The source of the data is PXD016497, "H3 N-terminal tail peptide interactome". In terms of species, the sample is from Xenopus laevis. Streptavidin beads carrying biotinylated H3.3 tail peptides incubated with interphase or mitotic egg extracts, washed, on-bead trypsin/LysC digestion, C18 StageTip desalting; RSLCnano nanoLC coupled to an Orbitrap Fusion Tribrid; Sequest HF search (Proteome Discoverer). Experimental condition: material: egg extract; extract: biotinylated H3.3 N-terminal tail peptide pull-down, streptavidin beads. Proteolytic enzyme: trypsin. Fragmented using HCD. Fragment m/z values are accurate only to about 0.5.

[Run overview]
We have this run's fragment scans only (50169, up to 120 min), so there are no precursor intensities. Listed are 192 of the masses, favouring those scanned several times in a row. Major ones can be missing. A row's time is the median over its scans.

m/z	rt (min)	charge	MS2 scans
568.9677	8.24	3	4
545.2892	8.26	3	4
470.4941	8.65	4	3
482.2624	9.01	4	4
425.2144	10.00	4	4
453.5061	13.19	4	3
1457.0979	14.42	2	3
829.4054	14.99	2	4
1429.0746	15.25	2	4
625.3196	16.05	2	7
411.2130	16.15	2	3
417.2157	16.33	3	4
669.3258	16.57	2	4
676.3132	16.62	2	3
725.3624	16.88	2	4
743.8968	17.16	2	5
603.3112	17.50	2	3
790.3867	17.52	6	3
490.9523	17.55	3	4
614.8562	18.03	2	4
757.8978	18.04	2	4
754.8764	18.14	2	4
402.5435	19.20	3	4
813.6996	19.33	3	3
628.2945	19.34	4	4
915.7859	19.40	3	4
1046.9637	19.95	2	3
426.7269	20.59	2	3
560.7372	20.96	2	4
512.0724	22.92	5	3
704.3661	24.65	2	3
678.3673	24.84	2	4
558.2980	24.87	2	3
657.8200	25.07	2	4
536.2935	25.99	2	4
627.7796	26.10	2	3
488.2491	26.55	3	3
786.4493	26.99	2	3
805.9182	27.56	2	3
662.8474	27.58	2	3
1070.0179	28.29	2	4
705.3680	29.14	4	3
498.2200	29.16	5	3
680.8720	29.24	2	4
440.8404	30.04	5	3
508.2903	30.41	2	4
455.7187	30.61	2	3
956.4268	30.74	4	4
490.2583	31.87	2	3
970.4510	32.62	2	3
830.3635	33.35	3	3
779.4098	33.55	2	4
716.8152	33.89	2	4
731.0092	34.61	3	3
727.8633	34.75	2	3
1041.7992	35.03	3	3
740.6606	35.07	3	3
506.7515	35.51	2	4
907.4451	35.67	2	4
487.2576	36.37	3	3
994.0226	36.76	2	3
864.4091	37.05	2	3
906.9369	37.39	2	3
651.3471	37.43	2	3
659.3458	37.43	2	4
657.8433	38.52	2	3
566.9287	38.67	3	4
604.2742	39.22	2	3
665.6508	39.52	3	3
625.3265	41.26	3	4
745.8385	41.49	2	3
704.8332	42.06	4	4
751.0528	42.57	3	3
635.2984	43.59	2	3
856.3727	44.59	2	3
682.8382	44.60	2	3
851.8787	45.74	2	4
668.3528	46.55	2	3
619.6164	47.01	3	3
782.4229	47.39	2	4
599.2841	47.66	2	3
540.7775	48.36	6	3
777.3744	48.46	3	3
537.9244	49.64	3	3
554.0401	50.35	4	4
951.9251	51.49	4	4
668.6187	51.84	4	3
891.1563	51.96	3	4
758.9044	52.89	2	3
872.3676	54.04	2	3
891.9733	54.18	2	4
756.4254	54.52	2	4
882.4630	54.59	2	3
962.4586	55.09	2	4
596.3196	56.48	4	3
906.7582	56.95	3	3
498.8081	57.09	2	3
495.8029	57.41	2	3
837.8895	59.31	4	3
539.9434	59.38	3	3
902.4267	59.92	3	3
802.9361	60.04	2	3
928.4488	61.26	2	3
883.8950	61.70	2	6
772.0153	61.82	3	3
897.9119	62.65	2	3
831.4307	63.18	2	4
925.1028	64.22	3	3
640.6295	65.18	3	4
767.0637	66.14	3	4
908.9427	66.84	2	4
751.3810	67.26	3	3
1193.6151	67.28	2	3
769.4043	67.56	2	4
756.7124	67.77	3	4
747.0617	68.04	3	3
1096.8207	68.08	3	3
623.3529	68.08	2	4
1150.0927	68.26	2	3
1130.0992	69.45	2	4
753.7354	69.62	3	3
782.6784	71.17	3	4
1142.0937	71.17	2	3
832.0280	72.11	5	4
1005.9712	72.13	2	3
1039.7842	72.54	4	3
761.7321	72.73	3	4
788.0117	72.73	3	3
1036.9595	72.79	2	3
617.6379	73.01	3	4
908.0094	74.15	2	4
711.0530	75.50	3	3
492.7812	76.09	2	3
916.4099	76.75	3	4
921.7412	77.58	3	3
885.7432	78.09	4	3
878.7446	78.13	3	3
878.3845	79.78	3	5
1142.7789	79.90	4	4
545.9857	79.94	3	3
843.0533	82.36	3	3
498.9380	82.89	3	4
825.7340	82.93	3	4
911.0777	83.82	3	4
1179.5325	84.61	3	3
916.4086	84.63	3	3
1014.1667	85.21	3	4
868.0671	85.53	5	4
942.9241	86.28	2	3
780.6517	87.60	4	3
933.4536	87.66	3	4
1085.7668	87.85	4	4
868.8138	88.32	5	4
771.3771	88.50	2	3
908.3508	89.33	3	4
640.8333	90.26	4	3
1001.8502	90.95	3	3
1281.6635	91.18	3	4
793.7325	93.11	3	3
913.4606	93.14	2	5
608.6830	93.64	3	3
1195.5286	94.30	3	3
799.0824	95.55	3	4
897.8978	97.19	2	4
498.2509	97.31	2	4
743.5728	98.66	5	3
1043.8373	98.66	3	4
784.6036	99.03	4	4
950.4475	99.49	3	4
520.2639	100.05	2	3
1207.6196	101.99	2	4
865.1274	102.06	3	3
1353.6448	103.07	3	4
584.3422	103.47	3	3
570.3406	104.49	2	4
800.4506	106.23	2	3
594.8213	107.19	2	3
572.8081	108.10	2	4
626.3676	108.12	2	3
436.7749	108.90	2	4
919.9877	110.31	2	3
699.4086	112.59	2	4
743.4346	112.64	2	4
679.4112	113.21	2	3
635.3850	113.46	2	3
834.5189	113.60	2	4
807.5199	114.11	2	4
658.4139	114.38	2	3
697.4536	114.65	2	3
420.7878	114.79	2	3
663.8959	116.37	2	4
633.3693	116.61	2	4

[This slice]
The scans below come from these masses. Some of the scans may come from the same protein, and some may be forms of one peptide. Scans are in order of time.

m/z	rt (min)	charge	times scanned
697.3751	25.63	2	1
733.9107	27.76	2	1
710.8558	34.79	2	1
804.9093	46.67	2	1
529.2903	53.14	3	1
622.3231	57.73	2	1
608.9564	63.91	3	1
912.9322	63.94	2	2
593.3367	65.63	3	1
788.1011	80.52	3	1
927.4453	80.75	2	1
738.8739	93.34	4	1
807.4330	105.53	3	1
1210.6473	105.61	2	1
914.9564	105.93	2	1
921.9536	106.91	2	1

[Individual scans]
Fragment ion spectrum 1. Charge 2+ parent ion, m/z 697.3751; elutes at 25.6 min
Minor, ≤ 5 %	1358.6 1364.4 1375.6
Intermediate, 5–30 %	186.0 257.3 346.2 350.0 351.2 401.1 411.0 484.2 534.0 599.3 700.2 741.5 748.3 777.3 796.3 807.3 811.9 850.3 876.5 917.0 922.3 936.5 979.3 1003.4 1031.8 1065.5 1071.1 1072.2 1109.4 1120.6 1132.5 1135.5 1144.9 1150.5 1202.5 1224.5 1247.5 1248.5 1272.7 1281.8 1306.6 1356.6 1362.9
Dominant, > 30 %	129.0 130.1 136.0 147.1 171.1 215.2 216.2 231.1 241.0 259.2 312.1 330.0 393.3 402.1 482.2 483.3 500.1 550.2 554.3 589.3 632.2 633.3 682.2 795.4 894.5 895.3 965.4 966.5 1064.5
Putative IDs:
1. EEAVAVLQAHQAK, 99%
Protein: Embryonic polyadenylate-binding protein A (epabp-a, Q98SP8) (or a close relative)
Fragment assignments:
y9 965.4
y7 795.4
y1-18 129.0
y4 483.3
b2 259.2
y12^2 633.3
y6 682.2
y8 894.5
b3 330.0
y9 isotope 966.5
b3-18 312.1
b5-18 482.2
y1 147.1
b2-18 241.0
a2 231.1
b5 500.1
y10 1064.5
y8 isotope 895.3
y5 554.3
y3 346.2
b4-18 411.0
b6 599.3
y7 isotope 796.3
a4 401.1
y4 isotope 484.2
y11 1135.5
b12 1247.5

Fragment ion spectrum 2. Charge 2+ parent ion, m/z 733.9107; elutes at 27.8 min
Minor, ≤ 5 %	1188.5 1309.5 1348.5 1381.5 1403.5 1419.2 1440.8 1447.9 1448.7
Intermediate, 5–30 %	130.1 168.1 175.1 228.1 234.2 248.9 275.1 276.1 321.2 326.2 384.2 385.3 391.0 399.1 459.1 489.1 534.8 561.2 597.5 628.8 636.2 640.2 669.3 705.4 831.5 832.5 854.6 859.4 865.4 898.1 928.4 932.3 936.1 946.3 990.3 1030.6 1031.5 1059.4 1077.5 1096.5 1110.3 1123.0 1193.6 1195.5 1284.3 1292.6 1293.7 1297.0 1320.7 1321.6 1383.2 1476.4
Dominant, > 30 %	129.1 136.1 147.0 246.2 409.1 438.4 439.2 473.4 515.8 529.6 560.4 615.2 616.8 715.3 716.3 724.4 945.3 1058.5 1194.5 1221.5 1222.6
Putative IDs:
1. INRYQGVNLYVK, 99%
Protein: Embryonic polyadenylate-binding protein A (epabp-a, Q98SP8) (or a close relative)
Fragment assignments:
imm. Y 136.1
b8 945.3
y1 147.0
y1-18 129.1
b8^2 473.4
b10 1221.5
b9 1058.5
b6-17 715.3
y2 246.2
y3 409.1
b9 isotope 1059.4
b8 isotope 946.3
b11 1320.7
b8-17 928.4
y5 636.2
b7 831.5
b3 384.2
a10 1193.6
b11 isotope 1321.6
b2 or y2-18 228.1
y3-18 391.0

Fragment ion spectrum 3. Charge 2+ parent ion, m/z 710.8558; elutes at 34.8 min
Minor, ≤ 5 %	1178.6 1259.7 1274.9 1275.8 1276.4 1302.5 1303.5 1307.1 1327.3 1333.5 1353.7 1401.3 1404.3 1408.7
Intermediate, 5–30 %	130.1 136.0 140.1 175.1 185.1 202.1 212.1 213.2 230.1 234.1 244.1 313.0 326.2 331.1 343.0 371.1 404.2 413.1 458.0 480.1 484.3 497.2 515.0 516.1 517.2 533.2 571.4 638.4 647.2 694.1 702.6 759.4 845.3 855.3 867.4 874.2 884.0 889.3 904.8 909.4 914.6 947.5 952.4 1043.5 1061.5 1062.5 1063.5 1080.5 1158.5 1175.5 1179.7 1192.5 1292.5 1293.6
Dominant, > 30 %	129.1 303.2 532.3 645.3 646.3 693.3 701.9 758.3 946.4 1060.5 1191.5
Putative IDs:
1. QTMNGMLLNDRK, 99%
Protein: Embryonic polyadenylate-binding protein A (epabp-a, Q98SP8) (or a close relative)
Fragment assignments:
p-18^2 701.9
y5 645.3
y6 758.3
y10 1191.5
y9 1060.5
y2 303.2
y1-18 129.1
y4 532.3
y8 946.4
y5 isotope 646.3
y10 isotope 1192.5
b5-17 515.0
b2-18 212.1
b2 230.1
y9 isotope 1061.5
y6 isotope 759.4
y4 isotope 533.2
y8 isotope 947.5
y9-17 1043.5
a2 202.1
b3-18 343.0
b8 or y7 889.3
y11 1292.5
y11 isotope 1293.6

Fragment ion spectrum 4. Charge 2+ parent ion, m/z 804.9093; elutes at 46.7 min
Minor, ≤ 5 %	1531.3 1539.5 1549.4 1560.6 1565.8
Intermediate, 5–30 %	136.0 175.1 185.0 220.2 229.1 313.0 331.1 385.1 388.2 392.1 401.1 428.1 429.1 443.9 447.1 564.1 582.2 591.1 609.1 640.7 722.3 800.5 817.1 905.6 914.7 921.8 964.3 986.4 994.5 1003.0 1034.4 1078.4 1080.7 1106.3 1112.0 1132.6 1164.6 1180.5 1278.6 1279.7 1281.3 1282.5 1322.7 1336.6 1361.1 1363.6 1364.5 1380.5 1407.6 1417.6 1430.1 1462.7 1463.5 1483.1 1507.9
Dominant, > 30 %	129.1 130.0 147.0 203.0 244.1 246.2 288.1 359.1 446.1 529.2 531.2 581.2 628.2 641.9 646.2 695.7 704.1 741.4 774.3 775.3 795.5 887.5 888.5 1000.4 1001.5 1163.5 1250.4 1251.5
Putative IDs:
1. SDQDYLLKDGDLVK, 99%
Protein: Proliferation-associated protein 2G4 (Pa2g4, Q7ZXR5)
Fragment assignments:
y1 147.0
y7 774.3
y1-18 129.1
y8 887.5
b4 446.1
y9 1000.4
y5 531.2
b6-18 or y12^2 704.1
y6 646.2
y8 isotope 888.5
y2 246.2
b11 1250.4
y10 1163.5
y9 isotope 1001.5
y3 359.1
b2 203.0
b11 isotope 1251.5
a5 581.2
p-18^2 795.5
y7 isotope 775.3
a2 175.1
b6 722.3
b5 609.1
b9 1078.4
y11 1278.6
y2-17 229.1
b4 isotope 447.1
y10 isotope 1164.6
b5-18 591.1
imm. Y 136.0
b4-17 429.1
b2-18 185.0
b3 331.1
b4-18 428.1
y7^2 388.2
b12 1363.6
b3-18 313.0
b13 1462.7
b13 isotope 1463.5
b12 isotope 1364.5

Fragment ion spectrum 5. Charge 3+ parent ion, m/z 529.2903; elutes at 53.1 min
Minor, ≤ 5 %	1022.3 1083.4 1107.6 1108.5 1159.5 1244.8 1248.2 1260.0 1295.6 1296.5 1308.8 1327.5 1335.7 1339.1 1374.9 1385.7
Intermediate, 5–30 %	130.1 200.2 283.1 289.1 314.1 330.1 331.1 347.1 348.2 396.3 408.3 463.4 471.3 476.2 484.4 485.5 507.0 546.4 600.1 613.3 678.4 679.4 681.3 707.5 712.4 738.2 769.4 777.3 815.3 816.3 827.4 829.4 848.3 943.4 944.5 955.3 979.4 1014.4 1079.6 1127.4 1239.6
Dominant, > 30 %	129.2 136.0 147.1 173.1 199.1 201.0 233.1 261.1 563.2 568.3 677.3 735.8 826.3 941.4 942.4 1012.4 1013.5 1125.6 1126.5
Putative IDs:
1. IFSIIADGGVHESIK, 99%
Protein: Importin-5 (kap beta 3, Q7ZTI8)
Fragment assignments:
a2 233.1
y10 1012.4
y11^2 563.2
y9 941.4
y8 826.3
y11 1125.6
y10 isotope 1013.5
b2 261.1
y1 147.1
y9 isotope 942.4
y10^2 507.0
b3-18 or y3-17 330.1
a5 546.4
y5 613.3
y9^2 471.3
y4 476.2
y3 347.1
y8 isotope 827.4
y7 769.4
y6 712.4
b12 1239.6
y11-18 1107.6

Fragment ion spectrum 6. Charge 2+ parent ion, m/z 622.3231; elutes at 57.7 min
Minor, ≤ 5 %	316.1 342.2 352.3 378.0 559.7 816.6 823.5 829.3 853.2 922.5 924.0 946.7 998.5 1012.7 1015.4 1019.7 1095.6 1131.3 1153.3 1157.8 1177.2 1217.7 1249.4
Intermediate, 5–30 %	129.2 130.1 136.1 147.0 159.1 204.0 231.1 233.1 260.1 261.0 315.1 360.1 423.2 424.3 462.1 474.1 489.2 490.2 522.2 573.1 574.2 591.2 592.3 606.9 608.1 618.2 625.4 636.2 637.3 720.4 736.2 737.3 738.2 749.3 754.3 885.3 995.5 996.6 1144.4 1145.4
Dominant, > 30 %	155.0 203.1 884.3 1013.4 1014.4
Putative IDs:
1. VMEFTNVYIK, 99%
Protein: Embryonic polyadenylate-binding protein A (epabp-a, Q98SP8) (or a close relative)
Fragment assignments:
a2 203.1
y8 1013.4
y8 isotope 1014.4
y7 884.3
b2 231.1
y3 423.2
y7 isotope 885.3
y6 737.3
b4-18 489.2
y1 147.0
y9 1144.4
y2 260.1
b3 360.1
y5 636.2
y9 isotope 1145.4
imm. Y 136.1
y4 522.2
y3 isotope 424.3
y8-18 995.5

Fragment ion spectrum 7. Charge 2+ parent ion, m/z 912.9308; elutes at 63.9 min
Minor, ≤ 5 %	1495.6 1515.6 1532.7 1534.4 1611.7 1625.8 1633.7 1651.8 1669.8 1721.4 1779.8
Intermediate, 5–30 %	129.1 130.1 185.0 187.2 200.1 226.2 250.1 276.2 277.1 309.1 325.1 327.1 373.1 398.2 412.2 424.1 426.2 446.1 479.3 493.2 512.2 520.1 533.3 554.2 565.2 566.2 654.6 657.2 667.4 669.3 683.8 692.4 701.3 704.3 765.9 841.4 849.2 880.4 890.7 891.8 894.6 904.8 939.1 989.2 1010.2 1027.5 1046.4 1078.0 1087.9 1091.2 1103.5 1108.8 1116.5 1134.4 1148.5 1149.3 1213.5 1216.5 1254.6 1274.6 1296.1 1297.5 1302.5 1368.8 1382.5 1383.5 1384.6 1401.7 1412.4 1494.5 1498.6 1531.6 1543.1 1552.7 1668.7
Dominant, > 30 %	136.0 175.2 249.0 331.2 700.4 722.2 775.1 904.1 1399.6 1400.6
Putative IDs:
1. YLFSYSNIDFEDRR, 90%
Protein: glutathione transferase (hpgds.S, Q7SZA7)
Fragment assignments:
p-18^2 904.1
y2 331.2
y5 722.2
y1 175.2
a2 249.0
y12^2 775.1
b2 277.1
y8-18 1046.4
b3 424.1
y5-18 704.3
b9 1103.5
y12-17 1531.6
y9-17 1134.4
b4-18 493.2
y3 446.1
y11-17 1384.6
b12 1494.5
y12-17 isotope 1532.7
b12 isotope 1495.6
b13-17 1633.7

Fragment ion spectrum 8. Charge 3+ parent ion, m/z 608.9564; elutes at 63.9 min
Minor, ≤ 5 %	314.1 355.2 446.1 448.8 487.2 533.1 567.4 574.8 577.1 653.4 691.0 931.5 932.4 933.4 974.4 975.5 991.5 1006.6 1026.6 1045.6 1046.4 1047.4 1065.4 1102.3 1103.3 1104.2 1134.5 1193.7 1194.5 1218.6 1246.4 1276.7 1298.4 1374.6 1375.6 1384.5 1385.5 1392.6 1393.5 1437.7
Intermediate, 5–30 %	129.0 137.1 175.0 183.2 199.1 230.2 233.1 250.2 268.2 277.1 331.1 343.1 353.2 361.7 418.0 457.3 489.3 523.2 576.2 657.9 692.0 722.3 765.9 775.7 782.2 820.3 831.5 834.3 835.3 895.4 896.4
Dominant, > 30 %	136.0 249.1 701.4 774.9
Same neutral mass as scan 7, in a different charge state and at about the same time. The peaks in common include scan 7's b2, b9, y1, y2, y3, y5 and y12^2.
Putative IDs:
1. YLFSYSNIDFEDRR, 99%
Protein: glutathione transferase (hpgds.S, Q7SZA7)
Fragment assignments:
y12^2 774.9
imm. Y 136.0
a2 249.1
y11^2 701.4
y2 331.1
y9^2 576.2
b2 277.1
y13^2 831.5
y10^2 657.9
y12-18^2 765.9
y1 175.0
y5^2 361.7
y5 722.3
y6-17 820.3
y7-17 933.4
y2-17 314.1
y3 446.1
y7-18 932.4
y9-17 1134.5
b9 1103.3

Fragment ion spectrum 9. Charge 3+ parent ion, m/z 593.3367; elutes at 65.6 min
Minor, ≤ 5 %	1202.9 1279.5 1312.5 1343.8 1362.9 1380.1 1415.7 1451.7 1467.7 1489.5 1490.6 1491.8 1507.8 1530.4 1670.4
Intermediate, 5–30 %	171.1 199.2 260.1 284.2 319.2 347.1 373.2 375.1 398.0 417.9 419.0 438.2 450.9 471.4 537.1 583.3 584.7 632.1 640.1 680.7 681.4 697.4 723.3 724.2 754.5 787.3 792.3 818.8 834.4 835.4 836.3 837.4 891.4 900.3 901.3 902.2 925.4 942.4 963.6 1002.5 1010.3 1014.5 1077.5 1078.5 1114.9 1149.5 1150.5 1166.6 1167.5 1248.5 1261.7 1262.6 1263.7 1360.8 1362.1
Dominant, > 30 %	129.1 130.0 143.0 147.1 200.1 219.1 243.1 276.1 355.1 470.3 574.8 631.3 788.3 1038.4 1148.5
Putative IDs:
1. AAGAFVLANEHNIPLLK, 99%
Protein: Importin-5 (kap beta 3, Q7ZTI8)
Fragment assignments:
y4 470.3
b2 143.0
b3 200.1
y11^2 631.3
y1-18 129.1
y10^2 574.8
y1 147.1
y2-17 or a4 243.1
y10 1148.5
y2 260.1
y12^2 680.7
y10 isotope 1149.5
y7 834.4
y6 697.4
y15^2 818.8
y9 1077.5
y4 isotope 471.4
y13^2 754.5
y3 373.2
y5 583.3
y7^2 417.9
y11 1261.7
y7 isotope 835.4
y9 isotope 1078.5
y8 963.6
y12 1360.8
y12-17 1343.8
y13 1507.8

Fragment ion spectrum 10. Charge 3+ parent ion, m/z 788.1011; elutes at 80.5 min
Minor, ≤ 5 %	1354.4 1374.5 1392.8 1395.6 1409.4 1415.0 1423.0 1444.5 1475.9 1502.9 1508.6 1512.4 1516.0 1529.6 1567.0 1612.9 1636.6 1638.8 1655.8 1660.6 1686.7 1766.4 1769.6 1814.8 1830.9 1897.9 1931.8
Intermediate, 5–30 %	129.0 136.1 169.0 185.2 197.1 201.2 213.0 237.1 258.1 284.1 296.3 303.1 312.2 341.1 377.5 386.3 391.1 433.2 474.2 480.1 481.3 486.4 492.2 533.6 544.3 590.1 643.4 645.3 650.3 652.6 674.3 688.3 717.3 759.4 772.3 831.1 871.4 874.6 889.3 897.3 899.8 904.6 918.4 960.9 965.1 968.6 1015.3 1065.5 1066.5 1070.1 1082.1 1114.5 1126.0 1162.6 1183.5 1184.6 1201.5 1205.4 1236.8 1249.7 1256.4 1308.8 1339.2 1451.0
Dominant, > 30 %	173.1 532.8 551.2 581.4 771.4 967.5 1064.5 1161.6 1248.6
Putative IDs:
1. SLGFSSKPNPVSPPPVPSILWR, 99%
Protein: Protein DVR-1 (dvr1, P09534)
Fragment assignments:
y9^2 532.8
y10^2 581.4
a2 173.1
y9 1064.5
y8 967.5
y10 1161.6
y11 1248.6
a6 551.2
y6 771.4
y11 isotope 1249.7
y9 isotope 1065.5
b2 201.2
y8 isotope 968.6
y21^3 759.4
b9 918.4
b10 1015.3
y10 isotope 1162.6
b13^2 650.3
b3 258.1
b11 1114.5
y5 674.3
b5 492.2
y6^2 386.3
b12-18 1183.5
b12 1201.5
y3 474.2
b12-18 isotope 1184.6
b14 1395.6
y15 1655.8
y15-17 1638.8

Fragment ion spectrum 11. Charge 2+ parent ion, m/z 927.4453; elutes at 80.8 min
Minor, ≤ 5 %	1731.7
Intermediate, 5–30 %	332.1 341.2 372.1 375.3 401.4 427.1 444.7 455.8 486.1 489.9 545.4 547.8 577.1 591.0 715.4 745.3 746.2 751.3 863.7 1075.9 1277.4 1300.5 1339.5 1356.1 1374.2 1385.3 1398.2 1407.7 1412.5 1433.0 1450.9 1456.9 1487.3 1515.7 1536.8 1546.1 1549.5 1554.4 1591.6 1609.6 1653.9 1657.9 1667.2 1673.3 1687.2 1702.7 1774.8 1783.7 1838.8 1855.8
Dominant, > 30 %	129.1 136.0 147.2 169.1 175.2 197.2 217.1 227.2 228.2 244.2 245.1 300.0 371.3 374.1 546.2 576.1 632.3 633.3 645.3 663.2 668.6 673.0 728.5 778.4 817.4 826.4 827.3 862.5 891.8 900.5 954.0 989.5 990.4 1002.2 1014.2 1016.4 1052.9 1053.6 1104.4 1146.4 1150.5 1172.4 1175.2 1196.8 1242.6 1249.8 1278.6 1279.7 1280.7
Putative IDs:
1. SDPFESSDPFISSTLPK, 99%
Protein: Epidermal growth factor receptor substrate 15-like 1 isoform X1 (eps15l1.L, A0A8J0UU03)
Fragment assignments:
y9 989.5
y2 244.2
y1-18 129.1
y9 isotope 990.4
b5 576.1
y1 147.2
y6 632.3
a2 175.2
y10 1104.4
b3 300.0
y15^2 826.4
b6 663.2
y12 1278.6
y12 isotope 1279.7
y5 545.4
y7 745.3
y13 1407.7
y14-18 1536.8

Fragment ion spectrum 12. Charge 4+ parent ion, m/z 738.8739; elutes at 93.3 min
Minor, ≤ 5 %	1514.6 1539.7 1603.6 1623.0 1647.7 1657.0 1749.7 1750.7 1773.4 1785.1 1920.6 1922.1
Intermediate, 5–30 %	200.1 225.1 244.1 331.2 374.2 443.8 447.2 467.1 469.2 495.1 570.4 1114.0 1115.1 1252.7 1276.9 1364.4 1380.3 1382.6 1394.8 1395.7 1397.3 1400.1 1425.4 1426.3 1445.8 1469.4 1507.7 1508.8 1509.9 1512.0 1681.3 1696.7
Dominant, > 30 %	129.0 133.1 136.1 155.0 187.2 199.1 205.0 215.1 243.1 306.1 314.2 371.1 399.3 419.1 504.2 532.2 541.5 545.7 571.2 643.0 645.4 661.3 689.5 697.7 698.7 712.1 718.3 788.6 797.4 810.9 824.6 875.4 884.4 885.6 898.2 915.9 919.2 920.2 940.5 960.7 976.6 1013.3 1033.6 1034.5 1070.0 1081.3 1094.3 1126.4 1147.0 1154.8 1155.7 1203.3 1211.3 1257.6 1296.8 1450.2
Putative IDs:
1. ITGM(ox)LLEIDNSELLHMLESPESLHSK, 99%
Protein: Embryonic polyadenylate-binding protein A (epabp-a, Q98SP8) (or a close relative)
Fragment assignments:
y7^2 399.3
y18^2 1033.6
y7 797.4
y8 884.4
y15^2 875.4
y16^2 919.2
b5 532.2
b4 419.1
b2 215.1
a2 187.2
y20^2 1154.8
y5 571.2
y14^2 810.9
y9 1013.3
y8 isotope 885.6
y10 1126.4
y1-18 129.0
y18^3 689.5
b6 645.4
y21^2 1211.3
y11 1257.6
y3 371.1
b25-18^2 or y12 1394.8
y4-17 467.1
y13 1507.7
b13 1445.8
y13 isotope 1508.8
y15 1749.7

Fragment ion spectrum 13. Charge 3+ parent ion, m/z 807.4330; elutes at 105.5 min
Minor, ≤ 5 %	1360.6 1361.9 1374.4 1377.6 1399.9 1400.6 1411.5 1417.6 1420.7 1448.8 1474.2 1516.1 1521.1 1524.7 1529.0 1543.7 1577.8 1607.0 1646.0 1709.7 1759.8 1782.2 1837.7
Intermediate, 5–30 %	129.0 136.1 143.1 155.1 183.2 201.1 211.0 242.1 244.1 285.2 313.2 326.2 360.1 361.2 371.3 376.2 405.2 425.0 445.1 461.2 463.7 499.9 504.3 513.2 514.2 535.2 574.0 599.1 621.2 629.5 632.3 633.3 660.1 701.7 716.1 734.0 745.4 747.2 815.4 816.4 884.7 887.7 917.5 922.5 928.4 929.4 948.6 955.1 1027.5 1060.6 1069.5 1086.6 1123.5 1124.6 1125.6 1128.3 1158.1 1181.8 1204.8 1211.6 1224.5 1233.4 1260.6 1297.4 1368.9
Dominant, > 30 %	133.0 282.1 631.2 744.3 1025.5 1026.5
Putative IDs:
1. GIAYVEFVDQSSVPLAIGLTGQR, 99%
Protein: a variant or close relative of RNA-binding protein 39 (rbm39.L, A0A8J0TUF5)
Fragment assignments:
y10 1025.5
y10 isotope 1026.5
y6 631.2
y7 744.3
y8 815.4
y10^2 513.2
b3 242.1
y4 461.2
y9 928.4
y3 360.1
b4 405.2
y7 isotope 745.4
b14^2 747.2
y11 1124.6
b22^2 1123.5
y12 1211.6
b13-18 1377.6

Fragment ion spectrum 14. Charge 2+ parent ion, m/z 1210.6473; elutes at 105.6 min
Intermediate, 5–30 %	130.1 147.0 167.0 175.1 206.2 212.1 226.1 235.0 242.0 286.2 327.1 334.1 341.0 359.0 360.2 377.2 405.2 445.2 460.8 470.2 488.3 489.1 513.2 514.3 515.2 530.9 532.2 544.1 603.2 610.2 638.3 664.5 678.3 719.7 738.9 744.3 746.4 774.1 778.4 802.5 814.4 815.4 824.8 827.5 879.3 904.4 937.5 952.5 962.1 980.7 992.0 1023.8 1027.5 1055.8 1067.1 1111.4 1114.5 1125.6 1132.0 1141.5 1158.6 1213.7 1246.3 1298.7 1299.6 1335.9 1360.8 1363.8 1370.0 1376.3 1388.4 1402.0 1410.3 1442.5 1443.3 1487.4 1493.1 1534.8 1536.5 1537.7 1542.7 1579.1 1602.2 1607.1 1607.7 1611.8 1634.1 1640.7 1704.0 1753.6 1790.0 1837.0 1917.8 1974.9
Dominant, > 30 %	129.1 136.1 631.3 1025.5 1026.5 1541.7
Same neutral mass as scan 13, at another charge and at about the same time. Shared peaks include that scan's b3, b4, y3, y6, y7, y8 and y10.
Putative IDs:
1. GIAYVEFVDQSSVPLAIGLTGQR, 99%
Protein: a variant or close relative of RNA-binding protein 39 (rbm39.L, A0A8J0TUF5)
Fragment assignments:
y10 1025.5
y10 isotope 1026.5
y6 631.3
y15 1541.7
imm. Y 136.1
y13 1298.7
y3 360.2
y13 isotope 1299.6
y16 1640.7
b3 242.0
y7 744.3
b8 879.3
y1 175.1
y8 815.4
y15 isotope 1542.7
y21^2 1125.6
b4 405.2
a4 377.2
b17 1790.0

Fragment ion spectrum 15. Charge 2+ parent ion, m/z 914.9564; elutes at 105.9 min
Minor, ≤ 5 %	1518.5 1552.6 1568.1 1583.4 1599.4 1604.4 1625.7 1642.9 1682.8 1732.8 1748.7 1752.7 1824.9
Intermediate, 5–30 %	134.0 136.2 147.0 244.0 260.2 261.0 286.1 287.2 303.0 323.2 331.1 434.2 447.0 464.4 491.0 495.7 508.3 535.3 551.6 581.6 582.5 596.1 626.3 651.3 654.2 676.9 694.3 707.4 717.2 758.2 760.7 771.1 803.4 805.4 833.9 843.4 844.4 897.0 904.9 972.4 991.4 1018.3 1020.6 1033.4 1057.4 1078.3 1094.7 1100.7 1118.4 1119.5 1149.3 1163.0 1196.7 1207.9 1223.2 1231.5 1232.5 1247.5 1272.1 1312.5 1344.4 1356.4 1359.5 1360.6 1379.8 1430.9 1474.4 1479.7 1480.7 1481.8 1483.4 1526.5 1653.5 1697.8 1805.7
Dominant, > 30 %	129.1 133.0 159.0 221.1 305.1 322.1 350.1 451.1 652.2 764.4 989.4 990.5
Putative IDs:
1. WYTFLEPQLGFWNK, 99%
Protein: a variant or close relative of Bifunctional glutamate/proline--tRNA ligase (eprs1.L, A0A8J1KP01)
Fragment assignments:
y8 989.4
a2 322.1
y1-18 129.1
b2 350.1
y6 764.4
b3 451.1
y12 isotope 1480.7
y12 1479.7
y2 261.0
y1 147.0
imm. Y 136.2
y9 1118.4
y8-17 972.4
y2-17 244.0
y3 447.0
y9 isotope 1119.5
y10 1231.5
y5 651.3
y10 isotope 1232.5
y13-17 1625.7
b13 1682.8
y13 1642.9

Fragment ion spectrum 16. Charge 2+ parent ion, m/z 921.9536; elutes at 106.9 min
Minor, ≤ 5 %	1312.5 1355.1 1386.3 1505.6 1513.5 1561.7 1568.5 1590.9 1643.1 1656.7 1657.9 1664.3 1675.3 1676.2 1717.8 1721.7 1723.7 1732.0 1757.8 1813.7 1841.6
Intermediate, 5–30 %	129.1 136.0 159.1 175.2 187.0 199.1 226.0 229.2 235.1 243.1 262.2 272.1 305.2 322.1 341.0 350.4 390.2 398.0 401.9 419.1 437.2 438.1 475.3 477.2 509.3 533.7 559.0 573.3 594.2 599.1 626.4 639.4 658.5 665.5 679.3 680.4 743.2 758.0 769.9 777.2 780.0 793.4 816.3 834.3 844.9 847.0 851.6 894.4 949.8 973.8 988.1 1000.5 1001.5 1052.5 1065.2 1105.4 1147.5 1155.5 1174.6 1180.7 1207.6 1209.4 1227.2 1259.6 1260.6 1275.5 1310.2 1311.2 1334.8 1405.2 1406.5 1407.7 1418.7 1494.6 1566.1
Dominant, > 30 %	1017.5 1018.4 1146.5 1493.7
Putative IDs:
1. WYSFLEPQLGFWNR, 99%
Protein: Bifunctional glutamate/proline--tRNA ligase (eprs1.L, A0A8J1KP01)
Fragment assignments:
y8 1017.5
y8 isotope 1018.4
y9 1146.5
y12 1493.7
y12 isotope 1494.6
a2 322.1
imm. Y 136.0
y10 1259.6
y10 isotope 1260.6
b3-18 419.1
b3 437.2
y5 or b5-18 679.3
y8-17 1000.5
y11 1406.5
y1 175.2
y2-17 272.1
y3 475.3
y11 isotope 1407.7
y8^2 509.3
y13 1656.7

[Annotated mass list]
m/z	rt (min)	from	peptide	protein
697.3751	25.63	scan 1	EEAVAVLQAHQAK	epabp-a (or a close relative)
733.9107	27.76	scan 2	INRYQGVNLYVK	epabp-a (or a close relative)
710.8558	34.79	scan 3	QTMNGMLLNDRK	epabp-a (or a close relative)
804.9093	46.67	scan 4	SDQDYLLKDGDLVK	Pa2g4
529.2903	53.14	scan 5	IFSIIADGGVHESIK	kap beta 3
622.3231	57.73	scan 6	VMEFTNVYIK	epabp-a (or a close relative)
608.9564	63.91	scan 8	YLFSYSNIDFEDRR	hpgds.S
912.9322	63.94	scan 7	YLFSYSNIDFEDRR	hpgds.S
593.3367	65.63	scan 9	AAGAFVLANEHNIPLLK	kap beta 3
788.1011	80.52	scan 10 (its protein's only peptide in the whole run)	SLGFSSKPNPVSPPPVPSILWR	dvr1 (rests on one peptide)
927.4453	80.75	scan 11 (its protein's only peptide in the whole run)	SDPFESSDPFISSTLPK	eps15l1.L (rests on one peptide)
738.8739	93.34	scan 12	ITGM(ox)LLEIDNSELLHMLESPESLHSK	epabp-a (or a close relative)
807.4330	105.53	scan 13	GIAYVEFVDQSSVPLAIGLTGQR	a variant or close relative of rbm39.L
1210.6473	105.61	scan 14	GIAYVEFVDQSSVPLAIGLTGQR	a variant or close relative of rbm39.L
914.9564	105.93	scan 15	WYTFLEPQLGFWNK	a variant or close relative of eprs1.L
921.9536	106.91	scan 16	WYSFLEPQLGFWNR	eprs1.L

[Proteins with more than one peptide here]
- Scans 1, 2, 3, 6 and 12: 5 peptides of Embryonic polyadenylate-binding protein A (epabp-a, Q98SP8). These scans cover residues 156-167, 187-196, 288-299, 578-603 and 605-617 of its 629 residues. Each could also come from a close relative.
- Scans 5 and 9: 2 peptides of Importin-5 (kap beta 3, Q7ZTI8). These scans cover residues 206-222 and 1048-1062 of its 1107 residues.
- Scans 15 and 16: 2 peptides of Bifunctional glutamate/proline--tRNA ligase (eprs1.L, A0A8J1KP01) or of its close relatives.